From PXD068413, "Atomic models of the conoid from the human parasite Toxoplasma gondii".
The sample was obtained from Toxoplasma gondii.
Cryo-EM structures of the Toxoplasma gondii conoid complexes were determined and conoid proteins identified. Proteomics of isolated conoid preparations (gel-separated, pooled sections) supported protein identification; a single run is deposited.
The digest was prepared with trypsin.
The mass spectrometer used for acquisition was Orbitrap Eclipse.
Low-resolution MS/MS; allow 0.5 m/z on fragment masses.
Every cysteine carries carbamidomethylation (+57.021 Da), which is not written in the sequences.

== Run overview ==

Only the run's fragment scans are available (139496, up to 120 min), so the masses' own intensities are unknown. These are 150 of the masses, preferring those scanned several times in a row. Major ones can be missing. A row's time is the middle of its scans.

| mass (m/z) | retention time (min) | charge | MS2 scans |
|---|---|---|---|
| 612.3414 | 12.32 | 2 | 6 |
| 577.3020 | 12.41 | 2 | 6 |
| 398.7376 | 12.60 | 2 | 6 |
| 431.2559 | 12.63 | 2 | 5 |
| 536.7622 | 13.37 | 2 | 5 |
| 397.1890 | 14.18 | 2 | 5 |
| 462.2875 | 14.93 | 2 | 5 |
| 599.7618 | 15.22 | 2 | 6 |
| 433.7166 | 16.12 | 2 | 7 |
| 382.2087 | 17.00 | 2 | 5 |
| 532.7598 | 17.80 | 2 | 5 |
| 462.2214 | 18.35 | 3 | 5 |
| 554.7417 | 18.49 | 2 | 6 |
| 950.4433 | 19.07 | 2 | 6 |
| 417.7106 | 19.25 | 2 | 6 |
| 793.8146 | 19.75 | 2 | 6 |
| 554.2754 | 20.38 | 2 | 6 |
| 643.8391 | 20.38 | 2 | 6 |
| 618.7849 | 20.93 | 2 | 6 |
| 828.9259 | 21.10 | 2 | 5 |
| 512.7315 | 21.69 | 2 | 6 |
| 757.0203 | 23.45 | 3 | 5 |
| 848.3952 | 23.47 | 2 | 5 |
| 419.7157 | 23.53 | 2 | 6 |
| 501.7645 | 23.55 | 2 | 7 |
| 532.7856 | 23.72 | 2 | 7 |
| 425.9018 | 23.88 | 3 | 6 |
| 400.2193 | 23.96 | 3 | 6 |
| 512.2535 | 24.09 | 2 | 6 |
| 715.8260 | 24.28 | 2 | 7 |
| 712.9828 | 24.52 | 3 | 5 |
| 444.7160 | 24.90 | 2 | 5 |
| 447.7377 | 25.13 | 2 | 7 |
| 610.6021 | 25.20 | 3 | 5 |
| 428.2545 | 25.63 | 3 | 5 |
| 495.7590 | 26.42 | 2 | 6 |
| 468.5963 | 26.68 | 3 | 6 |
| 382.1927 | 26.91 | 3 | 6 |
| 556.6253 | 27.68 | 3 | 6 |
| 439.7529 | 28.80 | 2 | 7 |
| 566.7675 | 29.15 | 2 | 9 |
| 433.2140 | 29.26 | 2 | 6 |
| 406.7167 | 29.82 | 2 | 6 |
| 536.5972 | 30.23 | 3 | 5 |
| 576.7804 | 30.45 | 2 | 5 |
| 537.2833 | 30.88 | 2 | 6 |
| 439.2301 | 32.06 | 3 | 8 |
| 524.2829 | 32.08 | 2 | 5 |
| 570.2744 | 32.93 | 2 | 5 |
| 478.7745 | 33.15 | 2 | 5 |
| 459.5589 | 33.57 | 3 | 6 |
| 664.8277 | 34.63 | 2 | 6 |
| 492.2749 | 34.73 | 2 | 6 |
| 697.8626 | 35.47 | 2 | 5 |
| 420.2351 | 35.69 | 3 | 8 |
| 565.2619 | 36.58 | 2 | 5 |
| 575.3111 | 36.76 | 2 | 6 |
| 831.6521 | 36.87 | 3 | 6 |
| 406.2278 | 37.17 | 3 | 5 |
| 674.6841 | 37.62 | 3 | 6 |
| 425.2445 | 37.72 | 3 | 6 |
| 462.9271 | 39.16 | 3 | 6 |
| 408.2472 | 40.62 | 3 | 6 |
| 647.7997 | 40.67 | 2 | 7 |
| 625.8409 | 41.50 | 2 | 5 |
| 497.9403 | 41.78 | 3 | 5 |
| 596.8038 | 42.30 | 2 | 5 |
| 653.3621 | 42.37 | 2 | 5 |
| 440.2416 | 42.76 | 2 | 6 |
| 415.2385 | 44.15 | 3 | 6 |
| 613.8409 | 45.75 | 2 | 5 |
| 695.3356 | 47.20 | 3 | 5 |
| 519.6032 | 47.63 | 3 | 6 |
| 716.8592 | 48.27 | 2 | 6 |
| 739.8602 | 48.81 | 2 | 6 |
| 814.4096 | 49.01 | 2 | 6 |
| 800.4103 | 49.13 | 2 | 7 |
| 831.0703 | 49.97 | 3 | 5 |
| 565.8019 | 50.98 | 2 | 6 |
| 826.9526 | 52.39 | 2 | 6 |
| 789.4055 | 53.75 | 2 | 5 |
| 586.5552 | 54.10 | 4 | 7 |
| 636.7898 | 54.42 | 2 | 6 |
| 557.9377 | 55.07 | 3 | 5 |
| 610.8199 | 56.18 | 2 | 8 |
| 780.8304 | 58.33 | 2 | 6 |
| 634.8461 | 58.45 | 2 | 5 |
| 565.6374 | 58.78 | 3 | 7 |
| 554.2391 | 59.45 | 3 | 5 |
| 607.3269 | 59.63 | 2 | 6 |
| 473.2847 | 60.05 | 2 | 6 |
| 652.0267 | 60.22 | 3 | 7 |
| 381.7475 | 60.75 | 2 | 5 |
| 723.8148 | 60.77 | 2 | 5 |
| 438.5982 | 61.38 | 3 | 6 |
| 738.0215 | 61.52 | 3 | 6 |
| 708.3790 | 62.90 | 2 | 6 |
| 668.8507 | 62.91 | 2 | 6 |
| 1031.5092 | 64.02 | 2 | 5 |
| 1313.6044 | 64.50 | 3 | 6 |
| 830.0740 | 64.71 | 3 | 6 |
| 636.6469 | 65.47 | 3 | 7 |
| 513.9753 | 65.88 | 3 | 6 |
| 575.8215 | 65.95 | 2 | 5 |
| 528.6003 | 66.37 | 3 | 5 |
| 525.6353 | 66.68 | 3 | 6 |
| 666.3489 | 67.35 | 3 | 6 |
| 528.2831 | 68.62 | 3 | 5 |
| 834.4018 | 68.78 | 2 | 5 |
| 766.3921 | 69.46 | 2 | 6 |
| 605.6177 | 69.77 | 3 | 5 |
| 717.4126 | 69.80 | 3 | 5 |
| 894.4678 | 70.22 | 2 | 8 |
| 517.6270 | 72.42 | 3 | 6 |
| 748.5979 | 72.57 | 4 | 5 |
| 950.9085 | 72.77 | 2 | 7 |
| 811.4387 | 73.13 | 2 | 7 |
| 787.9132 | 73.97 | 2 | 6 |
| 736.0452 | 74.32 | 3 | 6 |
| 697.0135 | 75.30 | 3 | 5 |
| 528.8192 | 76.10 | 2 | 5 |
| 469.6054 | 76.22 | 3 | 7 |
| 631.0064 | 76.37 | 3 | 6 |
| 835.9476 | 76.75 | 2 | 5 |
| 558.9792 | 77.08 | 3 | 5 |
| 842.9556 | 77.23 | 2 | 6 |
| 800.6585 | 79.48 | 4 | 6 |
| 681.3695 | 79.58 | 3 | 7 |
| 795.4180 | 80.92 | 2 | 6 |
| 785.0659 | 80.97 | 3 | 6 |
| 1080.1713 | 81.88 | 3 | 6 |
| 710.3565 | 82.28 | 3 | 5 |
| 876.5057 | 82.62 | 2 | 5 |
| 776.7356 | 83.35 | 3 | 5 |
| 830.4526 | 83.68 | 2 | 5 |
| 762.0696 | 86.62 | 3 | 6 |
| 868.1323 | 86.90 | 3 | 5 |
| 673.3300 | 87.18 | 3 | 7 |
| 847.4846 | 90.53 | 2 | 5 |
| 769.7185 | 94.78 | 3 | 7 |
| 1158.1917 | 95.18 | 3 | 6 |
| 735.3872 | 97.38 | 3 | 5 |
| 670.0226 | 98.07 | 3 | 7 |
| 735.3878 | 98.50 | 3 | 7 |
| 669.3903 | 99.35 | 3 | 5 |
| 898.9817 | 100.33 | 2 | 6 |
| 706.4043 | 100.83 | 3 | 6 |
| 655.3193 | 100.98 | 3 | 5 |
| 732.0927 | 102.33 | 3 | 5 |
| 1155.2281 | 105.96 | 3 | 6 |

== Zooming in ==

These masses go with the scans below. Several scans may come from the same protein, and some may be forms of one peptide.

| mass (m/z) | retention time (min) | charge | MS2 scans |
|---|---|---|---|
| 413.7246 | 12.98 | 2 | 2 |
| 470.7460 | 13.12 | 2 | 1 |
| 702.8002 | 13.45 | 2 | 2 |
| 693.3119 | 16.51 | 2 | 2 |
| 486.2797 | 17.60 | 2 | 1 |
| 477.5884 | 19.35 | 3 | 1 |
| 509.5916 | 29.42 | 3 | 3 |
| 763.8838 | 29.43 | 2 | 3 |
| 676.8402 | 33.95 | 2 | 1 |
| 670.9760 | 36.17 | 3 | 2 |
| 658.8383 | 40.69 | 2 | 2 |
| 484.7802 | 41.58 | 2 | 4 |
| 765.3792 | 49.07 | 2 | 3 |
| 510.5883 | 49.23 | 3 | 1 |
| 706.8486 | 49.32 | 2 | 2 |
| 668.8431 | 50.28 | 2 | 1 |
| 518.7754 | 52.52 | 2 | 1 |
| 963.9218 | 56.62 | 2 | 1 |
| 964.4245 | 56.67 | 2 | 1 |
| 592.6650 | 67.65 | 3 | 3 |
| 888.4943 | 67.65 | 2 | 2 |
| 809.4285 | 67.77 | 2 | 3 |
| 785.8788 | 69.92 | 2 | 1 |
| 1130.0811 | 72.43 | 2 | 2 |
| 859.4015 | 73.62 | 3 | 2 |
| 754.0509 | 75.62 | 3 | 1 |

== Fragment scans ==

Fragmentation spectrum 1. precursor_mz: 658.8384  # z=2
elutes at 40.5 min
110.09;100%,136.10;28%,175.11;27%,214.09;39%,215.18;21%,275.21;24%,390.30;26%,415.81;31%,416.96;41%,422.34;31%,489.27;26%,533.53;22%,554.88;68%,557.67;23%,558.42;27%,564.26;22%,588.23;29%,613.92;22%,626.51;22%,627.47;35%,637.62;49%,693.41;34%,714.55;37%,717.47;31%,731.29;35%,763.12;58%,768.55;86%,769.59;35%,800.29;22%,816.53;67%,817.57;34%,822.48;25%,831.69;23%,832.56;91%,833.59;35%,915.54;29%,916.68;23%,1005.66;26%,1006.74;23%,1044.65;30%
Interpretation: NGTEVVEVVDAGK (confidence 0.90)
Peak annotations:
* 275.21 = y3
* 390.30 = y4
* 489.27 = y5
* 717.47 = y7
* 816.53 = y8
* 915.54 = y9
* 1044.65 = y10
* 817.57 = y8 M+1

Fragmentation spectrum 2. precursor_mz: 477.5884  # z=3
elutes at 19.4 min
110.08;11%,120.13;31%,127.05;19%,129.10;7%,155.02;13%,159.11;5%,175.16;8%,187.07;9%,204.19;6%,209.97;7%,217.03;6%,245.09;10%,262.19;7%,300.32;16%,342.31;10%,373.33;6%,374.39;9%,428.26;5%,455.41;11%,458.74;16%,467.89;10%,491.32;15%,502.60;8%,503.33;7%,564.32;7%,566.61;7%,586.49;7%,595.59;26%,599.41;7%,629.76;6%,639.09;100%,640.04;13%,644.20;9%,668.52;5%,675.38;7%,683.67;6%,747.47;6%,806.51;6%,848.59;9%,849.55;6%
Interpretation: GPSGQRPIFGATSR (confidence 0.99)
Peak annotations:
* 175.16 = y1
* 262.19 = y2
* 491.32 = y5
* 848.59 = y8
* 502.60 = y9^2
* 595.59 = y11^2
* 639.09 = y12^2
* 458.74 = y13^3
* 155.02 = b2
* 245.09 = y2-17
* 586.49 = y11-18^2
* 127.05 = a2
* 120.13 = imm. F
* 849.55 = y8 M+1

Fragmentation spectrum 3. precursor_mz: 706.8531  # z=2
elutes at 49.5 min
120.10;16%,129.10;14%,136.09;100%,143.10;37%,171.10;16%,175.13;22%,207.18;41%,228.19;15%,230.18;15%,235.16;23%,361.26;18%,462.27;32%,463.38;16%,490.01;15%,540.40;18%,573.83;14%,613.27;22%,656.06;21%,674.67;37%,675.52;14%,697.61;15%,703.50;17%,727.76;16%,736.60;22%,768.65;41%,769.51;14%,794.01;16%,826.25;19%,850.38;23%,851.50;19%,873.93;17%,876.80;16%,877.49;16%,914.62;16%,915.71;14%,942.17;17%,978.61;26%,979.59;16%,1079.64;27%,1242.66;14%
Interpretation: AVYTQM[Oxidation]QITWR (confidence 0.99)
Peak annotations:
* 175.13 = y1
* 361.26 = y2
* 462.27 = y3
* 703.50 = y5
* 850.38 = y6
* 978.61 = y7
* 490.01 = y7^2
* 1079.64 = y8
* 540.40 = y8^2
* 1242.66 = y9
* 171.10 = b2
* 143.10 = a2
* 136.09 = imm. Y
* 979.59 = y7 M+1

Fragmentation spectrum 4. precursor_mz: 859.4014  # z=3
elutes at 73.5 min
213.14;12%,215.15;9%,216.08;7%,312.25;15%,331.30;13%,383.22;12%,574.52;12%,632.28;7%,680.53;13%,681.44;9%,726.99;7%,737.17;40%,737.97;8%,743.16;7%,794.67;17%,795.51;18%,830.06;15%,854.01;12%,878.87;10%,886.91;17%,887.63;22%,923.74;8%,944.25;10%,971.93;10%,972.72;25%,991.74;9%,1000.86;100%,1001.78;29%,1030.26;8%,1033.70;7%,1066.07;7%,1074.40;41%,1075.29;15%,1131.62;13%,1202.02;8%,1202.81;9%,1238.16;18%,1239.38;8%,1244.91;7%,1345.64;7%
Interpretation: VDTNFGGLNADLPDDASLEGEDRR (confidence 0.99)
Peak annotations:
* 331.30 = y2
* 632.28 = y5
* 574.52 = y10^2
* 680.53 = y12^2
* 737.17 = y13^2
* 794.67 = y14^2
* 830.06 = y15^2
* 886.91 = y16^2
* 971.93 = y18^2
* 1000.86 = y19^2
* 1074.40 = y20^2
* 215.15 = b2
* 1066.07 = b21^2
* 1202.02 = b23^2
* 743.16 = y6-18

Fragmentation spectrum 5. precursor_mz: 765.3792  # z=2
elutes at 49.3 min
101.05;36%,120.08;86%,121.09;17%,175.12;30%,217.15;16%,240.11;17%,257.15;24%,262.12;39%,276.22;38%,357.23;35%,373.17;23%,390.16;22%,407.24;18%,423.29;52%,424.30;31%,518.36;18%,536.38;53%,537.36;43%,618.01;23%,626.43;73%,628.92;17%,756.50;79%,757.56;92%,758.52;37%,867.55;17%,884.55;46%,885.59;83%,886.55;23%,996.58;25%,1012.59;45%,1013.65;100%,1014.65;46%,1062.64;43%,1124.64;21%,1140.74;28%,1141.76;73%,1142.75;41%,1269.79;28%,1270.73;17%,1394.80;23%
Interpretation: FNQQQQGYLFTR (confidence 0.99)
Peak annotations:
* 175.12 = y1
* 276.22 = y2
* 423.29 = y3
* 536.38 = y4
* 884.55 = y7
* 1012.59 = y8
* 1140.74 = y9
* 262.12 = b2
* 390.16 = b3
* 867.55 = y7-17
* 373.17 = b3-17
* 518.36 = b4 or y4-18

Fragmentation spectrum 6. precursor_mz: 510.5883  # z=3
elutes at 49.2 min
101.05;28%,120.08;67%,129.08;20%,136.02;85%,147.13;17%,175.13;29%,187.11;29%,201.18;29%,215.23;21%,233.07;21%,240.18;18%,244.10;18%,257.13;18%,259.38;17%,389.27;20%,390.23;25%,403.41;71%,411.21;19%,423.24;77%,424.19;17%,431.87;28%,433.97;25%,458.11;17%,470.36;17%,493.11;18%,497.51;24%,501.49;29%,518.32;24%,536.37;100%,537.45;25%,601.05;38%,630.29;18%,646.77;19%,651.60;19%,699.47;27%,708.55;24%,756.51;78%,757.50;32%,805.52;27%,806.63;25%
Same neutral mass as scan 5, in a different charge state and at about the same time. Shared peaks include scan 5's b3, y1, y3 and y4.
Interpretation: FNQQQQGYLFTR (confidence 0.99)
Peak annotations:
* 175.13 = y1
* 423.24 = y3
* 536.37 = y4
* 699.47 = y5
* 756.51 = y6
* 390.23 = b3
* 518.32 = b4
* 244.10 = b2-18
* 120.08 = imm. F
* 136.02 = imm. Y
* 424.19 = y3 M+1
* 537.45 = y4 M+1
* 757.50 = y6 M+1

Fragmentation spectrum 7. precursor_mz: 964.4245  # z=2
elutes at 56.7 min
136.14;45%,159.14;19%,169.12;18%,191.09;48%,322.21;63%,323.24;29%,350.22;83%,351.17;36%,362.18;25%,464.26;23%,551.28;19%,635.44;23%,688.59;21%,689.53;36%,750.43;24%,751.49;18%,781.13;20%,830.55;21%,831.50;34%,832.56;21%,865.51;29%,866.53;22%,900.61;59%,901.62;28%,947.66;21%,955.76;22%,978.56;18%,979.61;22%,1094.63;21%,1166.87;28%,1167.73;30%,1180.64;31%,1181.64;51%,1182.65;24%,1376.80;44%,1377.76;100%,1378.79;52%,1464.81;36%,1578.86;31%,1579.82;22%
Interpretation: YWNSPVSDIDDNSSEAK via the M+1 peak (confidence 0.99)
Peak annotations:
* 635.44 = y6
* 750.43 = y7
* 865.51 = y8
* 978.56 = y9
* 1180.64 = y11
* 1376.80 = y13
* 350.22 = b2
* 464.26 = b3
* 551.28 = b4
* 322.21 = a2
* 159.14 = imm. W

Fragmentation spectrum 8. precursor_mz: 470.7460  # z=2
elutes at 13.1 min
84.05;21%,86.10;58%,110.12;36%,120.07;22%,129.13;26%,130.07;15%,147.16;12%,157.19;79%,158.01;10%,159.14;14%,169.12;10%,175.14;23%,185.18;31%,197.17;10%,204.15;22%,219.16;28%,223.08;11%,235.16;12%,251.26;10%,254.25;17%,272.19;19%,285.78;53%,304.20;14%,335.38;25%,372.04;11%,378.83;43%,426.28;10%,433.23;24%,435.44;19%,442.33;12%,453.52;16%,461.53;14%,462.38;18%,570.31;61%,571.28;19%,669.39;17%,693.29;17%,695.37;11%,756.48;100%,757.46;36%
Interpretation: ALSVHEER (confidence 0.99)
Peak annotations:
* 175.14 = y1
* 304.20 = y2
* 433.23 = y3
* 570.31 = y4
* 285.78 = y4^2
* 669.39 = y5
* 335.38 = y5^2
* 756.48 = y6
* 378.83 = y6^2
* 435.44 = y7^2
* 185.18 = b2
* 272.19 = b3
* 254.25 = b3-18
* 157.19 = a2
* 86.10 = imm. L/I
* 110.12 = imm. H
* 571.28 = y4 M+1
* 757.46 = y6 M+1

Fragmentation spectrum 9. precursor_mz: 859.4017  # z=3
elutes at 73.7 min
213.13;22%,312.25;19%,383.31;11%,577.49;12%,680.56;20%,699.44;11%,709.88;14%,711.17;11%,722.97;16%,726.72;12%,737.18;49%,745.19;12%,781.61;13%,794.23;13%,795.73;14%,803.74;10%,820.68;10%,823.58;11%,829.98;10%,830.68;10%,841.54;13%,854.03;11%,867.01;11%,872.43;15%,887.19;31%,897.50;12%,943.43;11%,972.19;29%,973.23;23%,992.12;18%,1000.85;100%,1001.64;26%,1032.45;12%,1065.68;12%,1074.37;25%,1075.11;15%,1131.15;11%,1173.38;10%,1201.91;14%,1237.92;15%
The same precursor as scan 4 and at about the same time. Shared peaks include that scan's y12^2, y13^2, y14^2, y15^2, y16^2, y18^2, y19^2 and y20^2.
Interpretation: VDTNFGGLNADLPDDASLEGEDRR (confidence 0.99)
Peak annotations:
* 1032.45 = y9
* 680.56 = y12^2
* 737.18 = y13^2
* 794.23 = y14^2
* 829.98 = y15^2
* 887.19 = y16^2
* 972.19 = y18^2
* 1000.85 = y19^2
* 1074.37 = y20^2
* 1131.15 = y21^2
* 1201.91 = b23^2
* 943.43 = y17^2 or y8-18

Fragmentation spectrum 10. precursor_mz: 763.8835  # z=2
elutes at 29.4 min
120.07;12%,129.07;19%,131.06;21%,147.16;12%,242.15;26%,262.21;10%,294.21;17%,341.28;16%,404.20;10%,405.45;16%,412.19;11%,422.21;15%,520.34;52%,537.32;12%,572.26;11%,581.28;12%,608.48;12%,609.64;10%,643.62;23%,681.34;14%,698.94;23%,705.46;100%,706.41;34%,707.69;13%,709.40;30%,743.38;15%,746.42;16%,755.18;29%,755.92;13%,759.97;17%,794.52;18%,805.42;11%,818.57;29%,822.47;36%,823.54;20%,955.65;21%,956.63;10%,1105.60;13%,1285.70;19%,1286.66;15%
Interpretation: LQSNEHLPADQFK (confidence 0.99)
Peak annotations:
* 147.16 = y1
* 294.21 = y2
* 422.21 = y3
* 537.32 = y4
* 608.48 = y5
* 705.46 = y6
* 818.57 = y7
* 955.65 = y8
* 1285.70 = y11
* 643.62 = y11^2
* 707.69 = y12^2
* 242.15 = b2
* 572.26 = b5
* 709.40 = b6
* 822.47 = b7
* 1105.60 = b10
* 129.07 = y1-18
* 404.20 = y3-18
* 520.34 = y4-17
* 805.42 = b7-17
* 794.52 = a7
* 755.18 = precursor-18^2
* 120.07 = imm. F
* 706.41 = y6 M+1
* 823.54 = b7 M+1
* 956.63 = y8 M+1
* 1286.66 = y11 M+1

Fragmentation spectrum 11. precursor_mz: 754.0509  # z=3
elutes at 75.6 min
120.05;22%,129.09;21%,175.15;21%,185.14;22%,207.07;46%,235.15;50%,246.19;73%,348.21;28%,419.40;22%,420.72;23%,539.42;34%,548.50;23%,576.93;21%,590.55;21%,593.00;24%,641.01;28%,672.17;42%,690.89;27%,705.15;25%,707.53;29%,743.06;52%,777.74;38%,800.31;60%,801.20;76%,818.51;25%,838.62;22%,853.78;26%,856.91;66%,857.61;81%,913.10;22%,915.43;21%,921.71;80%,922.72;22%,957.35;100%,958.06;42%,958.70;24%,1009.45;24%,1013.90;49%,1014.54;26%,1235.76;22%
Interpretation: SFLAEIDAAYRPPAPTAQN[Deamidated]AR (confidence 0.95)
Peak annotations:
* 175.15 = y1
* 246.19 = y2
* 590.55 = y11^2
* 672.17 = y12^2
* 743.06 = y14^2
* 856.91 = y16^2
* 921.71 = y17^2
* 957.35 = y18^2
* 1013.90 = y19^2
* 235.15 = b2
* 348.21 = b3
* 419.40 = b4
* 548.50 = b5
* 207.07 = a2
* 707.53 = y13^2 or b13-18^2
* 800.31 = y15^2 or b15^2
* 120.05 = imm. F

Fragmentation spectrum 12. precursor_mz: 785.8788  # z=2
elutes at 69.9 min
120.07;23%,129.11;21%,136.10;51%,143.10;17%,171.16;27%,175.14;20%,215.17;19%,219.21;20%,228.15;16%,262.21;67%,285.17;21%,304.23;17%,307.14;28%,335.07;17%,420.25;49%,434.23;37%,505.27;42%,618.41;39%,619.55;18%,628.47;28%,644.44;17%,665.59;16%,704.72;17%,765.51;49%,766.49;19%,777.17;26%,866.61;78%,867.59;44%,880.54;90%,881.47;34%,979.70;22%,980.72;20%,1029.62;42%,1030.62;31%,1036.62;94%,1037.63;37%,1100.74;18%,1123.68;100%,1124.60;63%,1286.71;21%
Interpretation: LGGGYSGVDFLAGDSR (confidence 0.99)
Peak annotations:
* 175.14 = y1
* 262.21 = y2
* 434.23 = y4
* 505.27 = y5
* 618.41 = y6
* 765.51 = y7
* 880.54 = y8
* 979.70 = y9
* 1036.62 = y10
* 1123.68 = y11
* 1286.71 = y12
* 171.16 = b2
* 228.15 = b3
* 285.17 = b4
* 143.10 = a2
* 777.17 = precursor-18^2
* 120.07 = imm. F
* 136.10 = imm. Y
* 619.55 = y6 M+1
* 766.49 = y7 M+1
* 881.47 = y8 M+1
* 1037.63 = y10 M+1
* 1124.60 = y11 M+1

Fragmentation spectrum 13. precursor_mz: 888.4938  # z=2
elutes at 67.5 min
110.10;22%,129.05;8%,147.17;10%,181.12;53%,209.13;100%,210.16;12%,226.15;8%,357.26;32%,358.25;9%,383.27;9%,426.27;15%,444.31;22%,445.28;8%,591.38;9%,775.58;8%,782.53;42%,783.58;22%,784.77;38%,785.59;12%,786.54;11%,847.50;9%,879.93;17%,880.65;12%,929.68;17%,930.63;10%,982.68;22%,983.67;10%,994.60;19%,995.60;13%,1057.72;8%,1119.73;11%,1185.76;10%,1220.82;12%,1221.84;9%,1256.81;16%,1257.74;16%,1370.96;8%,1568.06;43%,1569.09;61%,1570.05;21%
Interpretation: HAPTLAQQFPQLSPLK (confidence 0.99)
Peak annotations:
* 147.17 = y1
* 357.26 = y3
* 444.31 = y4
* 782.53 = y7
* 929.68 = y8
* 1057.72 = y9
* 1185.76 = y10
* 1256.81 = y11
* 1568.06 = y14
* 784.77 = y14^2
* 209.13 = b2
* 591.38 = b6
* 847.50 = b8
* 994.60 = b9
* 129.05 = y1-18
* 426.27 = y4-18
* 775.58 = y14-18^2
* 181.12 = a2
* 358.25 = y3 M+1
* 445.28 = y4 M+1
* 783.58 = y7 M+1
* 930.63 = y8 M+1
* 995.60 = b9 M+1

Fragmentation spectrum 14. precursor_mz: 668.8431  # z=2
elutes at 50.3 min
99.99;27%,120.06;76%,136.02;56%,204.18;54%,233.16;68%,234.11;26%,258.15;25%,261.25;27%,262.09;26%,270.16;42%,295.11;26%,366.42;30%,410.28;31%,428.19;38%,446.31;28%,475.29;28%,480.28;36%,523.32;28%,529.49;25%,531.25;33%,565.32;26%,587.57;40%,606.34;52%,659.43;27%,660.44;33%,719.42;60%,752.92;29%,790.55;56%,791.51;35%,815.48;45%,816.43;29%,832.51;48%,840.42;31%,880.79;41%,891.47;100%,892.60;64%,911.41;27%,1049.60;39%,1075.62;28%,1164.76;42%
Interpretation: ATDGTTALMTAVGK (confidence 0.99)
Peak annotations:
* 204.18 = y2
* 475.29 = y5
* 606.34 = y6
* 719.42 = y7
* 790.55 = y8
* 891.47 = y9
* 1049.60 = y11
* 1164.76 = y12
* 270.16 = b3-18
* 428.19 = b5-18
* 446.31 = b5 or y9^2
* 791.51 = y8 M+1
* 892.60 = y9 M+1

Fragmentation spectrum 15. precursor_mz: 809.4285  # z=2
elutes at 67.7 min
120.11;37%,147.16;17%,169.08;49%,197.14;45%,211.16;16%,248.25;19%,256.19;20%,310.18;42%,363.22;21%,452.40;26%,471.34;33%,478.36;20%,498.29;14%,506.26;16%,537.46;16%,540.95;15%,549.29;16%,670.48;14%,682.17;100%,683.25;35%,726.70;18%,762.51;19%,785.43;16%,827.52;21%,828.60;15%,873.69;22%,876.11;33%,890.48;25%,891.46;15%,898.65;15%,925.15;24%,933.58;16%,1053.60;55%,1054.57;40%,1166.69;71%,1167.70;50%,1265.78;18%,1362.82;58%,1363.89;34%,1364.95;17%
Interpretation: AALPVLYQNVADDTK (confidence 0.99)
Peak annotations:
* 147.16 = y1
* 248.25 = y2
* 363.22 = y3
* 478.36 = y4
* 549.29 = y5
* 762.51 = y7
* 890.48 = y8
* 1053.60 = y9
* 1166.69 = y10
* 1265.78 = y11
* 1362.82 = y12
* 682.17 = y12^2
* 256.19 = b3
* 452.40 = b5
* 537.46 = a6
* 891.46 = y8 M+1
* 1054.57 = y9 M+1
* 1167.70 = y10 M+1
* 1363.89 = y12 M+1

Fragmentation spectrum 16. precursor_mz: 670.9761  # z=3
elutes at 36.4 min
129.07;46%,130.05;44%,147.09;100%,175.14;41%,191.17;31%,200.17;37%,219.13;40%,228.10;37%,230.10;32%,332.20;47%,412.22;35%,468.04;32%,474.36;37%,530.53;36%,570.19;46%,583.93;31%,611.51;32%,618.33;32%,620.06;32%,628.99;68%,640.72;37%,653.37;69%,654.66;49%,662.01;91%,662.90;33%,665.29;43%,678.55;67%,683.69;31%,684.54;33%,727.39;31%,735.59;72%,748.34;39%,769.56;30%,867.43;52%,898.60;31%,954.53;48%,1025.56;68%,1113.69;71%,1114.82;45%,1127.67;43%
Interpretation: GAADNINVEDNEGHTALDR (confidence 0.99)
Peak annotations:
* 175.14 = y1
* 474.36 = y4
* 898.60 = y8
* 1127.67 = y10
* 628.99 = y11^2
* 678.55 = y12^2
* 735.59 = y13^2
* 129.07 = b2
* 200.17 = b3
* 1113.69 = b11
* 769.56 = y7 or b15^2
* 665.29 = precursor-18^3
* 1114.82 = b11 M+1

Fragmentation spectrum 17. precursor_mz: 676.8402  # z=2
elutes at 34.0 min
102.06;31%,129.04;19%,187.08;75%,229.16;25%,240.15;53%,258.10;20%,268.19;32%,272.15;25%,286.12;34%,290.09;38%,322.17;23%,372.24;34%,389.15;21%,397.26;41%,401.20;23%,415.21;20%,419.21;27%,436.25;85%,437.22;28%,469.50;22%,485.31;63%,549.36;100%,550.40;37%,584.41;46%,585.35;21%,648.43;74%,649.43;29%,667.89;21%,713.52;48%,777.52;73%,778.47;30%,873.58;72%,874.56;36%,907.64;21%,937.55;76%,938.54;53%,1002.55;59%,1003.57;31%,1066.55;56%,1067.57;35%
Interpretation: ATDGTTALM[Oxidation]TAVGK (confidence 0.60)
Peak annotations:
* 907.64 = y9
* 129.04 = y1-18
* 667.89 = precursor-18^2

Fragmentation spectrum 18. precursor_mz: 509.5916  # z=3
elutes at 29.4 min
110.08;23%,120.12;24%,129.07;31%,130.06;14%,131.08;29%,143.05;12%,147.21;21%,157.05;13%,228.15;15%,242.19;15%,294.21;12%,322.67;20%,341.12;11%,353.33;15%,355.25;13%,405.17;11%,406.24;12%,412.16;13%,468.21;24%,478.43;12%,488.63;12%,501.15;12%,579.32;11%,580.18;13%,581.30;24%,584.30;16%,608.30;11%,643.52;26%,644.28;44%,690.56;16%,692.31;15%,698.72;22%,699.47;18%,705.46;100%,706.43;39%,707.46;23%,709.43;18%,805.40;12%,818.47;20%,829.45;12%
The same neutral mass as scan 10, in a different charge state and at about the same time. Recurring here: that scan's b2, b6, y1, y2, y5, y6, y7 and y11^2.
Interpretation: LQSNEHLPADQFK (confidence 0.99)
Peak annotations:
* 147.21 = y1
* 294.21 = y2
* 608.30 = y5
* 705.46 = y6
* 353.33 = y6^2
* 818.47 = y7
* 478.43 = y8^2
* 643.52 = y11^2
* 242.19 = b2
* 709.43 = b6
* 355.25 = b6^2
* 129.07 = y1-18
* 110.08 = imm. H
* 120.12 = imm. F
* 706.43 = y6 M+1

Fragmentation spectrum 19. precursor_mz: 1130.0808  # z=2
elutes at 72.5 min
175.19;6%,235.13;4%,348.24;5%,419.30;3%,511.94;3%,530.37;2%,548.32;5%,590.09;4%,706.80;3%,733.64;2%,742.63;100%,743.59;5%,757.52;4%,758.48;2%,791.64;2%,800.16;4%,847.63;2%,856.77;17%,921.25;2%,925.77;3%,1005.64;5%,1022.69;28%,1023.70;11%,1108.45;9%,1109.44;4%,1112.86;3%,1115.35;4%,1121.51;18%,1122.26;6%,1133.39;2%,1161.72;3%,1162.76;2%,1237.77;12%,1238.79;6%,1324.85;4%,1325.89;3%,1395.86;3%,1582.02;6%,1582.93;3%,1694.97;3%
Compared with scan 11, this peptide measures about 0.98 Da lighter. The peaks in common include that scan's b3, b4, b5, y1, y11^2, y14^2, y16^2 and y17^2.
Interpretation: SFLAEIDAAYRPPAPTAQNAR (confidence 0.99)
Peak annotations:
* 175.19 = y1
* 757.52 = y7
* 1022.69 = y10
* 511.94 = y10^2
* 590.09 = y11^2
* 742.63 = y14^2
* 800.16 = y15^2
* 856.77 = y16^2
* 921.25 = y17^2
* 235.13 = b2
* 348.24 = b3
* 419.30 = b4
* 548.32 = b5
* 1237.77 = b11
* 1005.64 = y10-17
* 1161.72 = y11-17
* 1324.85 = y12-17
* 1395.86 = y13-17
* 733.64 = y14-18^2
* 1694.97 = y16-17
* 530.37 = b5-18
* 1023.70 = y10 M+1
* 1162.76 = y11-17 M+1
* 1238.79 = b11 M+1
* 1325.89 = y12-17 M+1

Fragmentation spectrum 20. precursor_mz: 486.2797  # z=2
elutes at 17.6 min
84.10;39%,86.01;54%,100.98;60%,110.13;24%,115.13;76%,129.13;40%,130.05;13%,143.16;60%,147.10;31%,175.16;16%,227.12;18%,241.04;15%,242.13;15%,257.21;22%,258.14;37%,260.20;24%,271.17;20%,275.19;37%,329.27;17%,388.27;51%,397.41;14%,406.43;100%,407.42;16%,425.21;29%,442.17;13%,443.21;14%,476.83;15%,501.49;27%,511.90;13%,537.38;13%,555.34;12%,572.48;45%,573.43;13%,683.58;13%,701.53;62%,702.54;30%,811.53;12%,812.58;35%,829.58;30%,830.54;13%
Interpretation: AAQEALIQK (confidence 0.99)
Peak annotations:
* 147.10 = y1
* 275.19 = y2
* 388.27 = y3
* 501.49 = y4
* 572.48 = y5
* 701.53 = y6
* 829.58 = y7
* 143.16 = b2
* 271.17 = b3
* 129.13 = y1-18
* 257.21 = y2-18
* 555.34 = y5-17
* 683.58 = y6-18
* 811.53 = y7-18
* 115.13 = a2
* 86.01 = imm. L/I
* 573.43 = y5 M+1
* 702.54 = y6 M+1
* 830.54 = y7 M+1

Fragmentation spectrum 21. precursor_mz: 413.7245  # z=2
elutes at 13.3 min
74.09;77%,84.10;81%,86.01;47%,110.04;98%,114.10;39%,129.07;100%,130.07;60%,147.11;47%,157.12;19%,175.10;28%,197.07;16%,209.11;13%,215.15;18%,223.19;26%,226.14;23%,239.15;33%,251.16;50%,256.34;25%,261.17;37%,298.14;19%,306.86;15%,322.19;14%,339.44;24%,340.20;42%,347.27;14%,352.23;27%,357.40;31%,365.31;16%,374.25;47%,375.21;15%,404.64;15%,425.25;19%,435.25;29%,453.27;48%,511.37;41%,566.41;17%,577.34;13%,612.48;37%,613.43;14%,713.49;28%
Interpretation: [Acetyl]-ATTHLNK (confidence 0.99)
Peak annotations:
* 147.11 = y1
* 261.17 = y2
* 374.25 = y3
* 511.37 = y4
* 256.34 = y4^2
* 612.48 = y5
* 306.86 = y5^2
* 713.49 = y6
* 357.40 = y6^2
* 114.10 = b1
* 215.15 = b2
* 453.27 = b4
* 566.41 = b5
* 129.07 = y1-18
* 197.07 = b2-18
* 298.14 = b3-18
* 435.25 = b4-18
* 425.25 = a4
* 404.64 = precursor-18^2
* 110.04 = imm. H
* 375.21 = y3 M+1
* 613.43 = y5 M+1

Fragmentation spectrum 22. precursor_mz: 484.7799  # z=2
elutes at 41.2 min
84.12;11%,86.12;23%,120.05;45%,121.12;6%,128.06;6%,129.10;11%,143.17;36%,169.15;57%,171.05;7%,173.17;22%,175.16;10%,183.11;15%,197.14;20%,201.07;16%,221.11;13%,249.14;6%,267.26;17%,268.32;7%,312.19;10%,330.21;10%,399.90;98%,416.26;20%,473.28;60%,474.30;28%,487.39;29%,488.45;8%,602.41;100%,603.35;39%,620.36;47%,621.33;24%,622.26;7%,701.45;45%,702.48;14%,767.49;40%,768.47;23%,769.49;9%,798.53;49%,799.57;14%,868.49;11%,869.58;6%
Interpretation: GLPVDAQLR (confidence 0.99)
Peak annotations:
* 175.16 = y1
* 416.26 = y3
* 487.39 = y4
* 602.41 = y5
* 701.45 = y6
* 798.53 = y7
* 399.90 = y7^2
* 171.05 = b2
* 143.17 = a2
* 86.12 = imm. L/I
* 488.45 = y4 M+1
* 603.35 = y5 M+1
* 702.48 = y6 M+1
* 799.57 = y7 M+1

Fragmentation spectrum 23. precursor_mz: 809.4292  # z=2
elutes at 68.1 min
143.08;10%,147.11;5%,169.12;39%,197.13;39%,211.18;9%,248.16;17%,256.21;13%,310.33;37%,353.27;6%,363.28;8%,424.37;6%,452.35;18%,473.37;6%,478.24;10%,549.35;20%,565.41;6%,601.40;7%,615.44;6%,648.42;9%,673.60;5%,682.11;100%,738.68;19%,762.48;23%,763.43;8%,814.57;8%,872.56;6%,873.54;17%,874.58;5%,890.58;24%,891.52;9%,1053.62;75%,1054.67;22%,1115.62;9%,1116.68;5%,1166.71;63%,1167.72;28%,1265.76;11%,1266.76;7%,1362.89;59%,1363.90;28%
Same precursor as scan 15 and at about the same time. Recurring here: that scan's y5, y7, y8, y9, y10, y11, y12 and y12^2.
Interpretation: AALPVLYQNVADDTK (confidence 0.99)
Peak annotations:
* 147.11 = y1
* 248.16 = y2
* 363.28 = y3
* 478.24 = y4
* 549.35 = y5
* 648.42 = y6
* 762.48 = y7
* 890.58 = y8
* 1053.62 = y9
* 1166.71 = y10
* 1265.76 = y11
* 1362.89 = y12
* 682.11 = y12^2
* 738.68 = y13^2
* 143.08 = b2
* 256.21 = b3
* 353.27 = b4
* 452.35 = b5
* 565.41 = b6
* 872.56 = y8-18
* 873.54 = y8-17
* 424.37 = a5
* 763.43 = y7 M+1
* 874.58 = y8-17 M+1
* 891.52 = y8 M+1
* 1054.67 = y9 M+1
* 1167.72 = y10 M+1
* 1266.76 = y11 M+1
* 1363.90 = y12 M+1

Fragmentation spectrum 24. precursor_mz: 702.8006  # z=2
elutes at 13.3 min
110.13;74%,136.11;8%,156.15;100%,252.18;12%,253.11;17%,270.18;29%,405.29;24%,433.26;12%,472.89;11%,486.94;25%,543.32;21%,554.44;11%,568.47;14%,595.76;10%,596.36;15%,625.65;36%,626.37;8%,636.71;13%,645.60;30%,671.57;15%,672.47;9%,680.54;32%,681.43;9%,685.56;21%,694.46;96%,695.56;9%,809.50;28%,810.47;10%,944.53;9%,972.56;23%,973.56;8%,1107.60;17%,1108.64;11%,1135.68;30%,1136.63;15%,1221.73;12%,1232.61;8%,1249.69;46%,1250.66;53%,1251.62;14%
Interpretation: DVGRDHEYYNH (confidence 0.99)
Peak annotations:
* 156.15 = y1
* 270.18 = y2
* 433.26 = y3
* 596.36 = y4
* 645.60 = y10^2
* 543.32 = b5
* 680.54 = b6
* 809.50 = b7
* 405.29 = b7^2
* 972.56 = b8
* 486.94 = b8^2
* 1135.68 = b9
* 568.47 = b9^2
* 1249.69 = b10
* 625.65 = b10^2
* 252.18 = y2-18
* 1232.61 = b10-17
* 944.53 = a8
* 1107.60 = a9
* 110.13 = imm. H
* 136.11 = imm. Y
* 681.43 = b6 M+1
* 810.47 = b7 M+1
* 973.56 = b8 M+1
* 1136.63 = b9 M+1

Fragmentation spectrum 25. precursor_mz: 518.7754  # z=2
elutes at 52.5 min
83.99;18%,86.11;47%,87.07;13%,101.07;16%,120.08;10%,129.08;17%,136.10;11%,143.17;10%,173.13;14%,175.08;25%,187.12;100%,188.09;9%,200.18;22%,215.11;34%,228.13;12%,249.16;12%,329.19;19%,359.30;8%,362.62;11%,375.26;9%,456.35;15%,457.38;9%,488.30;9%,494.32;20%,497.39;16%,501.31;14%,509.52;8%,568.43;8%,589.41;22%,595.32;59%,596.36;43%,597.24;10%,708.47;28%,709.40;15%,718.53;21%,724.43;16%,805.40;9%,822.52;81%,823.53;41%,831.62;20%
Interpretation: TLNITGFDR (confidence 0.90)
Peak annotations:
* 175.08 = y1
* 494.32 = y4
* 595.32 = y5
* 708.47 = y6
* 822.52 = y7
* 215.11 = b2
* 329.19 = b3
* 805.40 = y7-17
* 187.12 = a2
* 86.11 = imm. L/I
* 120.08 = imm. F
* 709.40 = y6 M+1
* 823.53 = y7 M+1

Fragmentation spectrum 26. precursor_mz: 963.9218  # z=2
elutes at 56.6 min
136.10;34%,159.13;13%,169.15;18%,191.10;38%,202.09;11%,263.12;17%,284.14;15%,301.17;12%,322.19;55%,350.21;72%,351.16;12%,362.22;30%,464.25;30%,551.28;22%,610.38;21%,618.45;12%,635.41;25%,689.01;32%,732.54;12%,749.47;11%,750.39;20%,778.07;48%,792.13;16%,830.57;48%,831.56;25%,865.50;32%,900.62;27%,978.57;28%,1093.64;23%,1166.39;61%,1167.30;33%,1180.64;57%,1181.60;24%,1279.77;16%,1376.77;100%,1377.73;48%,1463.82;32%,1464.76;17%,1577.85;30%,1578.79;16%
Interpretation: YWNSPVSDIDDNSSEAK (confidence 0.99)
Peak annotations:
* 635.41 = y6
* 750.39 = y7
* 865.50 = y8
* 978.57 = y9
* 1093.64 = y10
* 1180.64 = y11
* 1279.77 = y12
* 1376.77 = y13
* 689.01 = y13^2
* 1463.82 = y14
* 1577.85 = y15
* 350.21 = b2
* 464.25 = b3
* 551.28 = b4
* 618.45 = y6-17
* 322.19 = a2
* 732.54 = y14^2 or y7-18
* 159.13 = imm. W
* 351.16 = b2 M+1
* 1181.60 = y11 M+1
* 1377.73 = y13 M+1
* 1464.76 = y14 M+1
* 1578.79 = y15 M+1

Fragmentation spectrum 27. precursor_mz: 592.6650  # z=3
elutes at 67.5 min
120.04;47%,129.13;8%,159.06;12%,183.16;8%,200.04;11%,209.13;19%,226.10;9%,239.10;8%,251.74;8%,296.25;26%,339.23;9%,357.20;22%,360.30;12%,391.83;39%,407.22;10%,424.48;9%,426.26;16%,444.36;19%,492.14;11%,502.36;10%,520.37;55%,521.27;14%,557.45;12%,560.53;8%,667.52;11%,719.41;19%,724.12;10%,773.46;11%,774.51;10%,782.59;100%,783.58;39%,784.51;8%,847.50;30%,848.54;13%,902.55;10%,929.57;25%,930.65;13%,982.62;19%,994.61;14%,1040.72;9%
Same neutral mass as scan 13, in a different charge state and at about the same time. Recurring here: that scan's b2, b8, b9, y3, y4, y7 and y8.
Interpretation: HAPTLAQQFPQLSPLK (confidence 0.99)
Peak annotations:
* 357.20 = y3
* 444.36 = y4
* 557.45 = y5
* 782.59 = y7
* 391.83 = y7^2
* 929.57 = y8
* 209.13 = b2
* 407.22 = b4
* 520.37 = b5
* 296.25 = b6^2
* 719.41 = b7
* 360.30 = b7^2
* 847.50 = b8
* 424.48 = b8^2
* 994.61 = b9
* 129.13 = y1-18
* 339.23 = y3-18
* 426.26 = y4-18
* 502.36 = b5-18
* 120.04 = imm. F
* 521.27 = b5 M+1
* 783.58 = y7 M+1
* 848.54 = b8 M+1
* 930.65 = y8 M+1

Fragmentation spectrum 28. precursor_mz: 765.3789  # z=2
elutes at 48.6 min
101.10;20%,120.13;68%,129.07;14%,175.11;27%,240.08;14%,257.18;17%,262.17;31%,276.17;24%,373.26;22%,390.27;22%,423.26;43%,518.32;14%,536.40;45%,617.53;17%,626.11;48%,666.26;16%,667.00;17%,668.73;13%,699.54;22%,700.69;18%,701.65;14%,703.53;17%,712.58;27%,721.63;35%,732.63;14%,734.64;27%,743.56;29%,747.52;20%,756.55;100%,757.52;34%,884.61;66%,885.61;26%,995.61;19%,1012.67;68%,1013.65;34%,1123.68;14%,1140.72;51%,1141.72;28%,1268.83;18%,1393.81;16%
The same neutral mass as scan 6, at another charge. Shared peaks include that scan's b3, b4, y1, y3, y4 and y5.
Interpretation: FNQQQQGYLFTR (confidence 0.99)
Peak annotations:
* 175.11 = y1
* 276.17 = y2
* 423.26 = y3
* 536.40 = y4
* 699.54 = y5
* 884.61 = y7
* 1012.67 = y8
* 1140.72 = y9
* 1268.83 = y10
* 262.17 = b2
* 390.27 = b3
* 518.32 = b4
* 995.61 = y8-17
* 1123.68 = y9-17
* 626.11 = y10-18^2
* 373.26 = b3-17
* 885.61 = y7 M+1
* 1013.65 = y8 M+1
* 1141.72 = y9 M+1

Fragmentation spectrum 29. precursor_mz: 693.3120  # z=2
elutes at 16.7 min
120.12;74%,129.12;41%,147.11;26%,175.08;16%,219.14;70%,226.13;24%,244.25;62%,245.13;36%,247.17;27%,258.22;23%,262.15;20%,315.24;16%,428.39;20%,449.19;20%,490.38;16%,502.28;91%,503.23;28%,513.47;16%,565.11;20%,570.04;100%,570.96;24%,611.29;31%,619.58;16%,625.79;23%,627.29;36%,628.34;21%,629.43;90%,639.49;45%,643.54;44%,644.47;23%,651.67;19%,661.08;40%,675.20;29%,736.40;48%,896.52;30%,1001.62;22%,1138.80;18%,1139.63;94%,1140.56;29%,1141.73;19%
Interpretation: VFNECPHPEEK (confidence 0.99)
Peak annotations:
* 147.11 = y1
* 502.28 = y4
* 639.49 = y5
* 736.40 = y6
* 896.52 = y7
* 449.19 = y7^2
* 513.47 = y8^2
* 1139.63 = y9
* 247.17 = b2
* 490.38 = b4
* 129.12 = y1-18
* 258.22 = y2-18
* 219.14 = a2
* 120.12 = imm. F
* 503.23 = y4 M+1
* 1140.56 = y9 M+1

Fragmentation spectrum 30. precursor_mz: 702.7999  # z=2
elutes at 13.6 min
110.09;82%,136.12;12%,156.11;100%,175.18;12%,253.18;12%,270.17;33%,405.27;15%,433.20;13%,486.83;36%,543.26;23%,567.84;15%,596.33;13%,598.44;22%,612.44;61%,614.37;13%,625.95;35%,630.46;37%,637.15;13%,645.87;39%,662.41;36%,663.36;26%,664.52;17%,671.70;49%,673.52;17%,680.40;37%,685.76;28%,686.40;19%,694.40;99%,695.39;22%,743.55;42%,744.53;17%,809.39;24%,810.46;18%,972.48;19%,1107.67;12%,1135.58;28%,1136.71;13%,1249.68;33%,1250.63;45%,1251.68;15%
The same precursor as scan 24 and at about the same time. Shared peaks include that scan's b8, b8^2, b9, b10, y1, y2, y3 and y4.
Interpretation: DVGRDHEYYNH (confidence 0.99)
Peak annotations:
* 156.11 = y1
* 270.17 = y2
* 433.20 = y3
* 596.33 = y4
* 543.26 = b5
* 680.40 = b6
* 809.39 = b7
* 405.27 = b7^2
* 972.48 = b8
* 486.83 = b8^2
* 1135.58 = b9
* 1249.68 = b10
* 253.18 = y2-17
* 662.41 = b6-18
* 110.09 = imm. H
* 136.12 = imm. Y
* 1136.71 = b9 M+1

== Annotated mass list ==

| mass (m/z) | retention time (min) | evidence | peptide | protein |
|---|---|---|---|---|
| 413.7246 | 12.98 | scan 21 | [Acetyl]-ATTHLNK | Ankyrin repeat-containing protein (A0A125YR38) |
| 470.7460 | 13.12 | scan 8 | ALSVHEER | Uncharacterized protein (A0A125YSJ3) |
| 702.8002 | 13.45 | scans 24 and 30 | DVGRDHEYYNH | NADH:ubiquinone reductase (non-electrogenic) (S8EWS1) |
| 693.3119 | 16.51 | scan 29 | VFNECPHPEEK | NADH:ubiquinone reductase (non-electrogenic) (S8EWS1) |
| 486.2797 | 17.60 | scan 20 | AAQEALIQK | Uncharacterized protein (A0A125YSJ3) |
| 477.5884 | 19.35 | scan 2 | GPSGQRPIFGATSR | Uncharacterized protein (A0A125YSJ3) |
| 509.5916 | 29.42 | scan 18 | LQSNEHLPADQFK | NADH:ubiquinone reductase (non-electrogenic) (S8EWS1) |
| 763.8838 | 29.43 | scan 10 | LQSNEHLPADQFK | NADH:ubiquinone reductase (non-electrogenic) (S8EWS1) |
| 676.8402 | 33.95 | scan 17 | ATDGTTALM[Oxidation]TAVGK (uncertain) | Ankyrin repeat-containing protein (A0A125YR38), if the peptide is right |
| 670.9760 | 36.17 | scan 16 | GAADNINVEDNEGHTALDR | Ankyrin repeat-containing protein (A0A125YR38) |
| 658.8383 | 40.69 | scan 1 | NGTEVVEVVDAGK | Ankyrin repeat-containing protein (A0A125YR38) |
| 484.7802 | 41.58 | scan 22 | GLPVDAQLR | NADH:ubiquinone reductase (non-electrogenic) (S8EWS1) |
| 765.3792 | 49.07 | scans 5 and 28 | FNQQQQGYLFTR | Uncharacterized protein (A0A125YX61) |
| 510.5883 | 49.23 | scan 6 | FNQQQQGYLFTR | Uncharacterized protein (A0A125YX61) |
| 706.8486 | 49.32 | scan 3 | AVYTQM[Oxidation]QITWR | NADH:ubiquinone reductase (non-electrogenic) (S8EWS1) |
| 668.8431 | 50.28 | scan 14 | ATDGTTALMTAVGK | Ankyrin repeat-containing protein (A0A125YR38) |
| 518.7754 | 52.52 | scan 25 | TLNITGFDR | Transmembrane protein (S8GEW1) |
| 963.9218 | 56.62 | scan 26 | YWNSPVSDIDDNSSEAK | Ankyrin repeat-containing protein (A0A125YR38) |
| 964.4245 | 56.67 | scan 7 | YWNSPVSDIDDNSSEAK via the M+1 peak | Ankyrin repeat-containing protein (A0A125YR38) |
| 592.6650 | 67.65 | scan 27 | HAPTLAQQFPQLSPLK | NADH:ubiquinone reductase (non-electrogenic) (S8EWS1) |
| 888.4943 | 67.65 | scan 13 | HAPTLAQQFPQLSPLK | NADH:ubiquinone reductase (non-electrogenic) (S8EWS1) |
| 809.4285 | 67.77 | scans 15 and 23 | AALPVLYQNVADDTK | Uncharacterized protein (A0A125YX61) |
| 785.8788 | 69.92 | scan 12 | LGGGYSGVDFLAGDSR | Uncharacterized protein (A0A125YSJ3) |
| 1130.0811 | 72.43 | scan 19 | SFLAEIDAAYRPPAPTAQNAR | NADH:ubiquinone reductase (non-electrogenic) (S8EWS1) |
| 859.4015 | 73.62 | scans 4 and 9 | VDTNFGGLNADLPDDASLEGEDRR | Uncharacterized protein (A0A125YSJ3) |
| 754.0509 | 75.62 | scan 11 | SFLAEIDAAYRPPAPTAQN[Deamidated]AR | NADH:ubiquinone reductase (non-electrogenic) (S8EWS1) |

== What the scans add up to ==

- Scans 1, 7, 14, 16, 21 and 26: 5 peptides of Ankyrin repeat-containing protein (TGME49_261710, A0A125YR38). These scans cover residues 2-8, 25-41, 72-85, 99-117 and 203-215 of its 224 residues. Scan 17 may belong here too.
- Scans 2, 4, 8, 9, 12 and 20: 5 peptides of Uncharacterized protein (TGME49_211630, A0A125YSJ3). These scans cover residues 58-65, 77-92, 97-120, 144-157 and 193-201 of its 213 residues.
- Scans 3, 10, 11, 13, 18, 19, 22, 24, 27, 29 and 30: 7 peptides of NADH:ubiquinone reductase (non-electrogenic) (TGME49_288830, S8EWS1). These scans cover residues 450-458, 503-518, 524-557, 566-576, 619-629 and 647-657 of its 657 residues.
- Scans 5, 6, 15, 23 and 28: 2 peptides of Uncharacterized protein (TGME49_260990, A0A125YX61). These scans cover residues 97-108 and 155-169 of its 181 residues.